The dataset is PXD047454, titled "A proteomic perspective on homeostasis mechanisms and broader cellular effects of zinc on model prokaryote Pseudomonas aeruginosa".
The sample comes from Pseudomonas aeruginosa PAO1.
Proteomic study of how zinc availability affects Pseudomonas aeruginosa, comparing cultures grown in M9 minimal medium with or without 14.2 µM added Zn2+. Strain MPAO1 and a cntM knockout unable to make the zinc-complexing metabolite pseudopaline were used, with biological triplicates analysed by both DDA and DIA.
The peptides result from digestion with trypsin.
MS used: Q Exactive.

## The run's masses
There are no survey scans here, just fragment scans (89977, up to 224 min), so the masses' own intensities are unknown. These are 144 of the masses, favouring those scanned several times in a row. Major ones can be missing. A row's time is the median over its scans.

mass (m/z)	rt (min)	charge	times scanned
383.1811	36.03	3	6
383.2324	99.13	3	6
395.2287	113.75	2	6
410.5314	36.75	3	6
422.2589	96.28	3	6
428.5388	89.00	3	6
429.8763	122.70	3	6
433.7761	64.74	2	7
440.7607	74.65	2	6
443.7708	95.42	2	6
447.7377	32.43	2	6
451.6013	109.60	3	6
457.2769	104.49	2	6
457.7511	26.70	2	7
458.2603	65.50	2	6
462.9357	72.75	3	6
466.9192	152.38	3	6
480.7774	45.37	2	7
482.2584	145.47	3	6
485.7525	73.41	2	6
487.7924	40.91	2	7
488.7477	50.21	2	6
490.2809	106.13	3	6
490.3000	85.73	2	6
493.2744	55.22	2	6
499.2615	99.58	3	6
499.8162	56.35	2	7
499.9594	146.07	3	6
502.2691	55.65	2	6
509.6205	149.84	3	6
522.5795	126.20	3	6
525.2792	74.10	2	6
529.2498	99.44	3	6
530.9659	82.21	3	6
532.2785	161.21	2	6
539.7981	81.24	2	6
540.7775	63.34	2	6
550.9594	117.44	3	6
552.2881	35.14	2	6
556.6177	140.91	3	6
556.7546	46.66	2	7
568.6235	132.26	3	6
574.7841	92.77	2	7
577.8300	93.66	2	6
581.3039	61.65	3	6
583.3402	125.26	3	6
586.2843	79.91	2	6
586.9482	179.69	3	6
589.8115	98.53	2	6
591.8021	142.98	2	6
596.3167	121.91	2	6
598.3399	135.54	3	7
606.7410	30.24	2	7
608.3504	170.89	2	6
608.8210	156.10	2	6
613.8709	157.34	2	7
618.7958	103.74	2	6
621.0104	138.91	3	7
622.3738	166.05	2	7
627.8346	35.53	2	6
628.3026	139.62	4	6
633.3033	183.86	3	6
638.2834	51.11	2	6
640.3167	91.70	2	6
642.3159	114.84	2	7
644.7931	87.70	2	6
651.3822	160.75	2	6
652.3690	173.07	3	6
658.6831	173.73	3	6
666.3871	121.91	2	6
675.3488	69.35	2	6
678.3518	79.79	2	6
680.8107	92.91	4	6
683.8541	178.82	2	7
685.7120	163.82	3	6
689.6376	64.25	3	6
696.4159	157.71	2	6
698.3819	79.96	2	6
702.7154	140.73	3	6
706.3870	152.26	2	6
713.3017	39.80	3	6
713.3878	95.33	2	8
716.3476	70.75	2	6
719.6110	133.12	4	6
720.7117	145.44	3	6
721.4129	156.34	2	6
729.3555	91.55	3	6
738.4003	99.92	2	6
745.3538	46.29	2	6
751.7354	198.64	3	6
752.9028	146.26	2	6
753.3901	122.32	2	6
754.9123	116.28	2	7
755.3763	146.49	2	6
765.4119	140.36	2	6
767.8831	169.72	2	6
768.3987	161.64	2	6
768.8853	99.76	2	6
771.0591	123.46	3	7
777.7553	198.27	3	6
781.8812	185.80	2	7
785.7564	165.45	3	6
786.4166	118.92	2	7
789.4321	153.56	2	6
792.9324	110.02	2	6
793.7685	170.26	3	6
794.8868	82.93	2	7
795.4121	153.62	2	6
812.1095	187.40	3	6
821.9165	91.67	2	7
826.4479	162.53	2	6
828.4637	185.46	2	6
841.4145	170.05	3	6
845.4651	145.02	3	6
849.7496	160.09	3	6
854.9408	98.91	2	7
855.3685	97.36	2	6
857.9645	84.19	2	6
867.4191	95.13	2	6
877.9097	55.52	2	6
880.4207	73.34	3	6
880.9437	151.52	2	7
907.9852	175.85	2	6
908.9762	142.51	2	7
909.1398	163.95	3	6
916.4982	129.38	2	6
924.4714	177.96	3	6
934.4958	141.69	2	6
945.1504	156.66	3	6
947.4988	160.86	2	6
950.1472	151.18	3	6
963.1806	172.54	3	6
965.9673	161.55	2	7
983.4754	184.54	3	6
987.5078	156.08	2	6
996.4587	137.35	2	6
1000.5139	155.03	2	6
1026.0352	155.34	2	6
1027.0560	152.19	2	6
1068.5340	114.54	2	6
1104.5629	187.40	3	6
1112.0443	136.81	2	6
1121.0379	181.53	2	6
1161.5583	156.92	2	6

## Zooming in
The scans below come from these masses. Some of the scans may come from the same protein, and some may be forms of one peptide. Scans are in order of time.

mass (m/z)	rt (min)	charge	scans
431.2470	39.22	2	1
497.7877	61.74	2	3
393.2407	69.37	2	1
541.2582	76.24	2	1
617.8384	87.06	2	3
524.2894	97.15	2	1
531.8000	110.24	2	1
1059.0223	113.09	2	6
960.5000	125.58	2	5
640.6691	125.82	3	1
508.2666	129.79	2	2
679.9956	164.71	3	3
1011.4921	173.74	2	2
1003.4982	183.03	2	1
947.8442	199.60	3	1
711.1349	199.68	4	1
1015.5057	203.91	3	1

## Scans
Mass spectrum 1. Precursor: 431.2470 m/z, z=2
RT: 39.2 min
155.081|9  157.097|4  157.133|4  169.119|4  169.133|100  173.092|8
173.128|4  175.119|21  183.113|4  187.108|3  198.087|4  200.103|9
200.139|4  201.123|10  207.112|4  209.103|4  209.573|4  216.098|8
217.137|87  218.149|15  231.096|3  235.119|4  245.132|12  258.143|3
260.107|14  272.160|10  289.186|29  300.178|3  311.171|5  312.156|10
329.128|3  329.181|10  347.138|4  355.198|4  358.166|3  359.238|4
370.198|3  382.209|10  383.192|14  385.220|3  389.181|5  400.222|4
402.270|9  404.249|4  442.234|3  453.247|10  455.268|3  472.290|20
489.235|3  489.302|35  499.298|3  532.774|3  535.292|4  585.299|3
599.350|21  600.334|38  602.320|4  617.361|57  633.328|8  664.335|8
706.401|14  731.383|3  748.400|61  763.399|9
Interpreted peaks: y2 +AK 218.149, y3 +A 289.186, y4 +I 402.270, y5 +S 489.302, y6 +Q 617.361, y7 +M 748.400, b2 +IM 245.132, y2-H2O 200.139, y2-NH3 201.123, y3-NH3 272.160, y6-H2O 599.350, y6-NH3 600.334, y6-H2O 2+ 300.178, a2 217.137, QS-H2O internal 198.087, QS internal 216.098, MQ internal 260.107, QSI-H2O internal 311.171, MQS-H2O internal 329.128, QSI internal 329.181, MQS internal 347.138
Sequence: IMQSIAAK
Conf.: confident
Protein: Cytochrome c4 (cc4, P00106)

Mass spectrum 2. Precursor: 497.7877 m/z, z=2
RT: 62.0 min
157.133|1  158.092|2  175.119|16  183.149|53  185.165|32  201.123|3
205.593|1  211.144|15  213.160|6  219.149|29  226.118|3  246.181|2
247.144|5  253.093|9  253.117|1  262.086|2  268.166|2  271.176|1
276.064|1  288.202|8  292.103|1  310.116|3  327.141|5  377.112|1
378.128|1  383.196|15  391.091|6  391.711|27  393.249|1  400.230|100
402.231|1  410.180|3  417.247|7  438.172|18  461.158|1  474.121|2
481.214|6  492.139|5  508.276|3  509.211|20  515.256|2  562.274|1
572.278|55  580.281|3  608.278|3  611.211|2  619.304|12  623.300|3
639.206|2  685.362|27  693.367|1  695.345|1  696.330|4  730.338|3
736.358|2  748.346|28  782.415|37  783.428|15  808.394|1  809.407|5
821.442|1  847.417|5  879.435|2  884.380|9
Interpreted peaks: y1 +R 175.119, y3 +PQ 400.230, y4 +D 515.256, y5 +G 572.278, y6 +I 685.362, y7 +P 782.415, y7 2+ 391.711, b2 +VI 213.160, y1-NH3 158.092, y7-NH3 2+ 383.196, a2 185.165, IP-CO internal 183.149, IP internal 211.144, PQ internal 226.118, PIG internal 268.166
Sequence: VIPIGDPQR
Conf.: confident
Protein: Signal peptidase I (lepB, Q9I5G7)
Probable second peptide in the scan: HDGQAVTC[+57.0215]DDFVK/3 at m/z 497.89, with y2 246.181, b2 253.093, b3 310.116, y3 393.249, b4 438.172, y4 508.276, b5 509.211, b6 608.278, y5 623.300, y7 884.380

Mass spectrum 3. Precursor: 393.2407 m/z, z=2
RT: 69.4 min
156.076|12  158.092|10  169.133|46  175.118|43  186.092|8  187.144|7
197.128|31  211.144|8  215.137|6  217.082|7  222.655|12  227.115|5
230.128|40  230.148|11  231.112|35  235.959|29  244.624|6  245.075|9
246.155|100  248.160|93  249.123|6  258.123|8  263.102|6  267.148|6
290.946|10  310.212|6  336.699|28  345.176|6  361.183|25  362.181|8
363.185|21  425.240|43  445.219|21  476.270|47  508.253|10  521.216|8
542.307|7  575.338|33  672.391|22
Interpreted peaks: y2 +TK 248.160, y3 +D 363.185, y4 +L 476.270, y5 +V 575.338, y6 +P 672.391, y6 2+ 336.699, b2 +LP 211.144, b3 +V 310.212, y2-H2O 230.148, y3-H2O 345.176, y4-NH3 2+ 230.128, PVLD internal 425.240
Sequence: LPVLDTK
Conf.: probable
Protein: Signal peptidase I (lepB, Q9I5G7)

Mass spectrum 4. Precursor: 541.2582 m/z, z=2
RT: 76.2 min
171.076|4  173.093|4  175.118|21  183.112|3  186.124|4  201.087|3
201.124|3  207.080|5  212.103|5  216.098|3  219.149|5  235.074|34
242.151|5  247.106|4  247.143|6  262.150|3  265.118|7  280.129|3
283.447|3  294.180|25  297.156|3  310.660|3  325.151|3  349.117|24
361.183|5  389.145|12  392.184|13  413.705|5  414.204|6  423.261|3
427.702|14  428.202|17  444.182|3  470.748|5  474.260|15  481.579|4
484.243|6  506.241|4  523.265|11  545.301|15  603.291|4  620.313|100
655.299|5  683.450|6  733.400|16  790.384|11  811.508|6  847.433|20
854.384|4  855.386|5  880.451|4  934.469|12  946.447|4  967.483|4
Interpreted peaks: y1 +R 175.118, y2 +S 262.150, y4 +NF 523.265, y5 +P 620.313, y5 2+ 310.660, y6 +L 733.400, y7 +N 847.433, y8 +S 934.469, b2 +M[+15.9949]S 235.074, b3 +N 349.117, y5-NH3 603.291, b2-CH4SO 171.076, a2 207.080, PN internal 212.103
Sequence: M[+15.9949]SNLPNFSR
Conf.: confident
Protein: Signal peptidase I (lepB, Q9I5G7)

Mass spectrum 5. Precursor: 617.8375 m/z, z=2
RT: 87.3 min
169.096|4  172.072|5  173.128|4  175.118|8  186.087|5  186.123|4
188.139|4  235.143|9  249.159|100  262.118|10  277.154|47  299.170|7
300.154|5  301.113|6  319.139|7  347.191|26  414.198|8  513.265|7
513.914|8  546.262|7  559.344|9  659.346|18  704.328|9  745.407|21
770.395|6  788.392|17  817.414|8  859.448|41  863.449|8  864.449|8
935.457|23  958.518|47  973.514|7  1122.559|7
Interpreted peaks: y3 +AEK 347.191, y5 +LV 559.344, y7 +GE 745.407, y8 +N 859.448, y9 +V 958.518, b2 +LY 277.154, a2 249.159, NG internal 172.072, GEL internal 300.154, NGE internal 301.113, NGEL internal 414.198
Sequence: LYVNGELVAEK
Conf.: confident
Protein: Signal peptidase I (lepB, Q9I5G7)
Probable second peptide in the scan: LGQFELNQER/2 at m/z 617.31, with y1 175.118, b3 299.170, y4 546.262, y5 659.346, y6 788.392, y7 935.457

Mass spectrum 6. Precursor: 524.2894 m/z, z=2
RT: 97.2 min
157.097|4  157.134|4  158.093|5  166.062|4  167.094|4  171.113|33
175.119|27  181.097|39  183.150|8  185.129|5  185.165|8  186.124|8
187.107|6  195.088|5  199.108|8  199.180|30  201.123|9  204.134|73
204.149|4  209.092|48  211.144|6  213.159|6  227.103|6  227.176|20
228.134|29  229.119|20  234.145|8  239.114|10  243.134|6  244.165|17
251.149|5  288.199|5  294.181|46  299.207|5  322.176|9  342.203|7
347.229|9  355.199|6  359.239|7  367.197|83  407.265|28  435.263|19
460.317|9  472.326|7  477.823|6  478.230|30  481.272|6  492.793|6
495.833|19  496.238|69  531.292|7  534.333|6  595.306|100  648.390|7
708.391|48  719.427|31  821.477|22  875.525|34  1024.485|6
Interpreted peaks: y2 +GK 204.134, y3 +Y 367.197, y4 +E 496.238, y5 +V 595.306, y6 +L 708.391, y7 +L 821.477, b2 +EP 227.103, y2-H2O 186.124, y2-NH3 187.107, y4-H2O 478.230, b2-H2O 209.092, b3-H2O 322.176, b4-H2O 435.263, b5-H2O 534.333, a2 199.108, PL-CO internal 183.150, LV-CO internal 185.165, LL-CO internal 199.180, VE-CO internal 201.123, PL internal 211.144, LV internal 213.159, LL internal 227.176, VE internal 229.119, LVE internal 342.203
Sequence: EPLLVEYGK
Conf.: confident
Protein: Signal peptidase I (lepB, Q9I5G7)
Probable second peptide in the scan: AVGVATSLLSK/2 at m/z 523.32, with b2 171.113, b3 228.134, y2 234.145, y3 347.229, y6 648.390, y7 719.427

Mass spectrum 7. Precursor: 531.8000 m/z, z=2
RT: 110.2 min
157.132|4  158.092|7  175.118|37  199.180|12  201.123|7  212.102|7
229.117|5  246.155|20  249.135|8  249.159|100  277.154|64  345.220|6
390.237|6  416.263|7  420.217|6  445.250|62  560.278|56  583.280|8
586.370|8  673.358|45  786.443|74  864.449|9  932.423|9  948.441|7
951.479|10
Interpreted peaks: y1 +R 175.118, y5 445.250, y6 +D 560.278, y7 +I 673.358, y8 +L 786.443, b2 +LY 277.154, b3 +L 390.237, y1-NH3 158.092, a2 249.159, ID-CO internal 201.123, ID internal 229.117
Sequence: LYLIDGGGVR
Conf.: confident
Protein: Serine/threonine protein kinase (PA5006, Q9HUF9)

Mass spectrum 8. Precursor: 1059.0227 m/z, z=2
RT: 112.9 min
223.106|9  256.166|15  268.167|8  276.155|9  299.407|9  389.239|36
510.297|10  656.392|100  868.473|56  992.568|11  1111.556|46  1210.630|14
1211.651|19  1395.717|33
Interpreted peaks: y2 +EK 276.155, y3 +L 389.239, y6 +PAV 656.392, y8 +PD 868.473, y10 +NE 1111.556, y11 +V 1210.630, y13 +GQ 1395.717, b3 +AAI 256.166, PAV internal 268.167
Sequence: AAISSYEGQVNEPDPAVLEK
Conf.: probable
Protein: Signal peptidase I (lepB, Q9I5G7)

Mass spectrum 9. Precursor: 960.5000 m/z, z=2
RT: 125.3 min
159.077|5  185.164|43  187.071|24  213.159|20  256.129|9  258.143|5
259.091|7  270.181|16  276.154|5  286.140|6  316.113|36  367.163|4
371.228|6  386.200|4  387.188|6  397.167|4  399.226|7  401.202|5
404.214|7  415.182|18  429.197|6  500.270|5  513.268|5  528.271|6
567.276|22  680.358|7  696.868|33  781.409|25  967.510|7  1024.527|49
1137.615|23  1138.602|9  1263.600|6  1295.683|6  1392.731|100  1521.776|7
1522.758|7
Interpreted peaks: y2 +EK 276.154, y3 +Q 404.214, y4 +Y 567.276, y5 +L 680.358, y6 +T 781.409, y8 +SV 967.510, y9 +G 1024.527, y10 +L 1137.615, y12 +GT 1295.683, y13 +P 1392.731, y13 2+ 696.868, y14 +E 1521.776, b2 +LV 213.159, b3 +G 270.181, b4 +E 399.226, b5 +E 528.271, y2-H2O 258.143, y3-H2O 386.200, y3-NH3 387.188, a2 185.164, a4 371.228, a5 500.270, GT internal 159.077, GE internal 187.071, PGT internal 256.129, EE internal 259.091, VGE internal 286.140, GEE internal 316.113, VGEE internal 415.182, PGTLGS internal 513.268
Sequence: LVGEEPGTLGSVTLYQEK
Conf.: confident
Protein: Signal peptidase I (lepB, Q9I5G7)

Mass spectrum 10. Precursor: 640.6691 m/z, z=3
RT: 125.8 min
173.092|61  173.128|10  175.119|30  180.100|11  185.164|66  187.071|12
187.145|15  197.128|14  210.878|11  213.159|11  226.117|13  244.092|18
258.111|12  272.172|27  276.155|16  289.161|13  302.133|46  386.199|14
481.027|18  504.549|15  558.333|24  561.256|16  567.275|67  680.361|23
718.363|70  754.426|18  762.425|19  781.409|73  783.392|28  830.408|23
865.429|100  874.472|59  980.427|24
Same neutral mass as scan 9, at another charge. Shared peaks include that scan's b2, y2, y4, y5 and y6.
Interpreted peaks: y2 +EK 276.155, y4 +YQ 567.275, y5 +L 680.361, y6 +T 781.409, b2 +LV 213.159, b8 783.392, y3-H2O 386.199, a2 185.164
Sequence: LVGEEPGTLGSVTLYQEK
Conf.: probable
Protein: Signal peptidase I (lepB, Q9I5G7)

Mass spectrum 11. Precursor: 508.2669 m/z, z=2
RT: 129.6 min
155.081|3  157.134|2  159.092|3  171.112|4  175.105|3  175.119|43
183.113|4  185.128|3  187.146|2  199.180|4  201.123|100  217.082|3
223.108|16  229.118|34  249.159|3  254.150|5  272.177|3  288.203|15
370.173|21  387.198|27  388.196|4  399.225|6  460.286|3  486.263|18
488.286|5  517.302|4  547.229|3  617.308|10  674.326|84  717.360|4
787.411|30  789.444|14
Interpreted peaks: y1 +R 175.119, y3 +PD 387.198, y4 +V 486.263, y5 +M 617.308, y6 +G 674.326, y7 +L 787.411, b2 +DL 229.118, b4 +LG 399.225, y3-NH3 370.173, a2 201.123, LG internal 171.112
Sequence: DLLGMVPDR
Conf.: confident
Protein: Signal peptidase I (lepB, Q9I5G7)

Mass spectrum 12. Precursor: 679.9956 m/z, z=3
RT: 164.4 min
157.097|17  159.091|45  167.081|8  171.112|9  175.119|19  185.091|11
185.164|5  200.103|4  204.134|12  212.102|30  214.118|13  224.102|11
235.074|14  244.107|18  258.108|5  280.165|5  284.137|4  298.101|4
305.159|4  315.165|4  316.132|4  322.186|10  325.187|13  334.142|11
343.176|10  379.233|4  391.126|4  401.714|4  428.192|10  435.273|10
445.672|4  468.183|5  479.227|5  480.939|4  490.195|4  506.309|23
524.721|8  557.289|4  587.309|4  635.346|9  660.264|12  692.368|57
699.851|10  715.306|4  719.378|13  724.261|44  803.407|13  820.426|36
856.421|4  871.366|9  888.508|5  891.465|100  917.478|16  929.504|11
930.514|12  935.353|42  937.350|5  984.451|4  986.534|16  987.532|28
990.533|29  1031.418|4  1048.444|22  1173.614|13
Interpreted peaks: y1 +R 175.119, y2 +F 322.186, y3 +L 435.273, y4 +A 506.309, y5 +E 635.346, y6 +G 692.368, y7 +Q 820.426, y8 +A 891.465, y9 +V 990.533, b2 +M[+15.9949]S 235.074, b3 +V 334.142, b7 724.261, b9 +PN 935.353, b10 +L 1048.444, y2-NH3 305.159, y7-NH3 803.407, y7-H2O 2+ 401.714, b3-H2O 316.132, b7-CH4SO 660.264, b10-NH3 1031.418, VG internal 157.097, VA internal 171.112, AQ internal 200.103, PN internal 212.102, GEA internal 258.108, PNL internal 325.187, GM[+15.9949]AD internal 391.126
Sequence: M[+15.9949]SVGM[+15.9949]ADPNLVAQGEALFR
Conf.: confident
Protein: Cytochrome c4 (cc4, P00106)

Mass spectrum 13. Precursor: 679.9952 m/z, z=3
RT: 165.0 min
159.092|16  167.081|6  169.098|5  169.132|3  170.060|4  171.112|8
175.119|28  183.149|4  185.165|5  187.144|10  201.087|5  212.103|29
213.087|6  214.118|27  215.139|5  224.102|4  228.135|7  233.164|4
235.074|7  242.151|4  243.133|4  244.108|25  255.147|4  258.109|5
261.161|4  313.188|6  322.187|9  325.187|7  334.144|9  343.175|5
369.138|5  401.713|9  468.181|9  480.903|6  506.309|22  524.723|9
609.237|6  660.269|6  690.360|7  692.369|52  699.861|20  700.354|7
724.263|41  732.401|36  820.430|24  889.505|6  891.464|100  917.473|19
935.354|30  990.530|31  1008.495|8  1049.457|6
Same precursor as scan 12. Shared peaks include that scan's b9, y1, y2, y4, y6, y7, y8 and y9.
Interpreted peaks: y1 +R 175.119, y2 +F 322.187, y4 +AL 506.309, y6 +GE 692.369, y7 +Q 820.430, y8 +A 891.464, y9 +V 990.530, b2 +M[+15.9949]S 235.074, b3 +V 334.144, b6 +GM[+15.9949]A 609.237, b7 +D 724.263, b9 +PN 935.354, y7-H2O 2+ 401.713, b7-CH4SO 660.269, VA internal 171.112, EA internal 201.087, PN internal 212.103, DP internal 213.087, NL internal 228.135, LF-CO internal 233.164, GEA internal 258.109, LF internal 261.161, PNL internal 325.187
Sequence: M[+15.9949]SVGM[+15.9949]ADPNLVAQGEALFR
Conf.: confident
Protein: Cytochrome c4 (cc4, P00106)

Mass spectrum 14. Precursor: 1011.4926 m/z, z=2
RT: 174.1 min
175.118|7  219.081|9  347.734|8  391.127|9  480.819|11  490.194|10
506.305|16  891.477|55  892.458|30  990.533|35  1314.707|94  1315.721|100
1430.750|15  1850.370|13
Against scan 13, this peptide measures about 15.99 Da lighter. Shared peaks include that scan's y1, y4, y8 and y9. Moved by the same mass: scan 13's b2 to 219.081.
Interpreted peaks: y1 +R 175.118, y4 +ALF 506.305, y8 891.477, y9 +V 990.533, y12 +PNL 1314.707, b2 +MS 219.081, GM[+15.9949]AD internal 391.127, y12 iso1 1315.721
Sequence: MSVGM[+15.9949]ADPNLVAQGEALFR
Conf.: likely
Not ruled out: M[+15.9949]SVGMADPNLVAQGEALFR [unlikely]
The doubt is over which residue is modified.
Protein: Cytochrome c4 (cc4, P00106)

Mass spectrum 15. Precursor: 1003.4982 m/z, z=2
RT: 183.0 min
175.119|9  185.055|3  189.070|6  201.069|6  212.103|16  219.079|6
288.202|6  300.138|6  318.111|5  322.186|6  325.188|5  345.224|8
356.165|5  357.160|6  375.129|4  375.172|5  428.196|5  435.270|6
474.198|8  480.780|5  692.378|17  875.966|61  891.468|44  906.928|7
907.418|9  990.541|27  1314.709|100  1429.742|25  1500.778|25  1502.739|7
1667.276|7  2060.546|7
Against scan 13, this peptide measures about 31.98 Da lighter. Recurring here: that scan's y1, y2, y6, y8 and y9.
Interpreted peaks: y1 +R 175.119, y2 +F 322.186, y3 +L 435.270, y6 +GEA 692.378, y8 +AQ 891.468, y9 +V 990.541, y12 +PNL 1314.709, y13 +D 1429.742, y14 +A 1500.778, b2 +MS 219.079, b4 +VG 375.172, b2-H2O 201.069, b3-H2O 300.138, b4-H2O 357.160, GM internal 189.070, PN internal 212.103, MAD internal 318.111, PNL internal 325.188
Sequence: MSVGMADPNLVAQGEALFR
Conf.: confident
Protein: Cytochrome c4 (cc4, P00106)

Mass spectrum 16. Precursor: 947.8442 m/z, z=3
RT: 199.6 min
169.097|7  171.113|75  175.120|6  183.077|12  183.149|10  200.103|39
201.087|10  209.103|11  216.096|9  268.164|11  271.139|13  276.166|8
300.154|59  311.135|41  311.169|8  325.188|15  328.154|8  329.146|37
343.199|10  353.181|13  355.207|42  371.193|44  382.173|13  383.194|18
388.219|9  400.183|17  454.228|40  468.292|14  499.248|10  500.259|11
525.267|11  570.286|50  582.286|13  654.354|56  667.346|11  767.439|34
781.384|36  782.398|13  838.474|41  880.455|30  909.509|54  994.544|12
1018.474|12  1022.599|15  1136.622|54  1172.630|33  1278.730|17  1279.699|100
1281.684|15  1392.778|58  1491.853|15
Interpreted peaks: y3 +HAK 355.207, y4 +L 468.292, y6 +GE 654.354, y7 +I 767.439, y8 +A 838.474, y9 +A 909.509, y10 +L 1022.599, y13 +GEA 1279.699, y14 +L 1392.778, y15 +V 1491.853, y23 2+ 1136.622, b2 +AV 171.113, b3 +E 300.154, b4 +A 371.193, b5 +Q 499.248, b6 +A 570.286, b7 +P 667.346, b4-H2O 353.181, a4 343.199, AP internal 169.097, EA-H2O internal 183.077, AQ internal 200.103, EA internal 201.087, HA internal 209.103, PLG internal 268.164, AQA internal 271.139, EAQ-H2O internal 311.135, EAQ internal 329.146, PLGD internal 383.194, EAQA internal 400.183, PLGDA internal 454.228, PLGDAQ internal 582.286
Sequence: AVEAQAPLGDAQQAVLGEALAAIGELHAK
Conf.: confident
Protein: Serine/threonine protein kinase (PA5006, Q9HUF9)

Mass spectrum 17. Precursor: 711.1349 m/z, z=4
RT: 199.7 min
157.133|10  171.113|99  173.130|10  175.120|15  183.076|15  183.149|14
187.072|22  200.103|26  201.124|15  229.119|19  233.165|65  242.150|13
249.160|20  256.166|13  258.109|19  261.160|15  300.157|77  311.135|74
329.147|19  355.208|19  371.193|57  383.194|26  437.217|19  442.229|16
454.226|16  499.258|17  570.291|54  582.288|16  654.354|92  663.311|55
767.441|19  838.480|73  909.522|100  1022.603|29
The same neutral mass as scan 16, at another charge and at about the same time. Recurring here: scan 16's b5, b6, y3, y6, y7, y8, y9 and y10.
Interpreted peaks: y3 +HAK 355.208, y6 +GEL 654.354, y7 +I 767.441, y8 +A 838.480, y9 +A 909.522, y10 +L 1022.603, b2 +AV 171.113, b3 +E 300.157, b4 +A 371.193, b5 +Q 499.258, b6 +A 570.291, y2-NH3 201.124, DA internal 187.072, AQ internal 200.103, VE internal 229.119, AIG internal 242.150, ALA internal 256.166, GEA internal 258.109, EAQ-H2O internal 311.135, EAQ internal 329.147, PLGD internal 383.194, GELH internal 437.217, PLGDAQ internal 582.288
Sequence: AVEAQAPLGDAQQAVLGEALAAIGELHAK
Conf.: probable
Protein: Serine/threonine protein kinase (PA5006, Q9HUF9)

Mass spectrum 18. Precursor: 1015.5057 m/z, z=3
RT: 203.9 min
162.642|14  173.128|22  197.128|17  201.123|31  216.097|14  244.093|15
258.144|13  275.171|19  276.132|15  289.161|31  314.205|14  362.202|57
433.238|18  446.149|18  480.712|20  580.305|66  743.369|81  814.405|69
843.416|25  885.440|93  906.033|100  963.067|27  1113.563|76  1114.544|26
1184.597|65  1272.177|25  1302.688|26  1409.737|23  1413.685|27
Interpreted peaks: y2 +QK 275.171, y3 +S 362.202, y4 +A 433.238, y5 +F 580.305, y6 +Y 743.369, y7 +A 814.405, y8 +A 885.440, y10 +DI 1113.563, y11 +A 1184.597, b2 +TV 201.123, b3 +L 314.205, b12 1302.688, y2-NH3 258.144, y26-H2O 2+ 1413.685, b8-H2O 843.416, a2 173.128, TN internal 216.097, DQ internal 244.093, SDQD internal 446.149
Sequence: TVLEM[+15.9949]TGLLTNLSDQDLADIAAYFASQK
Conf.: probable
Protein: Cytochrome c4 (cc4, P00106)

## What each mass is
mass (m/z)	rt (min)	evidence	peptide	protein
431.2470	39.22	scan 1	IMQSIAAK	cc4
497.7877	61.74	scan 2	VIPIGDPQR	lepB
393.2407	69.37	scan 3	LPVLDTK	lepB
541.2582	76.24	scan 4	M[+15.9949]SNLPNFSR	lepB
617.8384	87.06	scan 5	LYVNGELVAEK	lepB
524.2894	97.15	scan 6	EPLLVEYGK	lepB
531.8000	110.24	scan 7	LYLIDGGGVR	Serine/threonine protein kinase (Q9HUF9)
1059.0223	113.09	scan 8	AAISSYEGQVNEPDPAVLEK	lepB
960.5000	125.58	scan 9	LVGEEPGTLGSVTLYQEK	lepB
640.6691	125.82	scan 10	LVGEEPGTLGSVTLYQEK	lepB
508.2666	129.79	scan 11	DLLGMVPDR	lepB
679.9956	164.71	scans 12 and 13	M[+15.9949]SVGM[+15.9949]ADPNLVAQGEALFR	cc4
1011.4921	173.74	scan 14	MSVGM[+15.9949]ADPNLVAQGEALFR (site uncertain)	cc4
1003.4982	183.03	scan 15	MSVGMADPNLVAQGEALFR	cc4
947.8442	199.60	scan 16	AVEAQAPLGDAQQAVLGEALAAIGELHAK	Serine/threonine protein kinase (Q9HUF9)
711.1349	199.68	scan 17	AVEAQAPLGDAQQAVLGEALAAIGELHAK	Serine/threonine protein kinase (Q9HUF9)
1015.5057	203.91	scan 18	TVLEM[+15.9949]TGLLTNLSDQDLADIAAYFASQK	cc4

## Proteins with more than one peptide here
- Scans 1, 12, 13, 14, 15 and 18: 3 peptides of Cytochrome c4 (cc4, P00106). These scans cover residues 73-119 and 177-184 of its 201 residues.
- Scans 2, 3, 4, 5, 6, 8, 9, 10 and 11: 8 peptides of Signal peptidase I (lepB, Q9I5G7). These scans cover residues 33-52, 56-64, 112-127, 163-191, 245-253 and 271-279 of its 284 residues.
- Scans 7, 16 and 17: 2 peptides of Serine/threonine protein kinase (PA5006, Q9HUF9). These scans cover residues 119-147 and 166-175 of its 492 residues.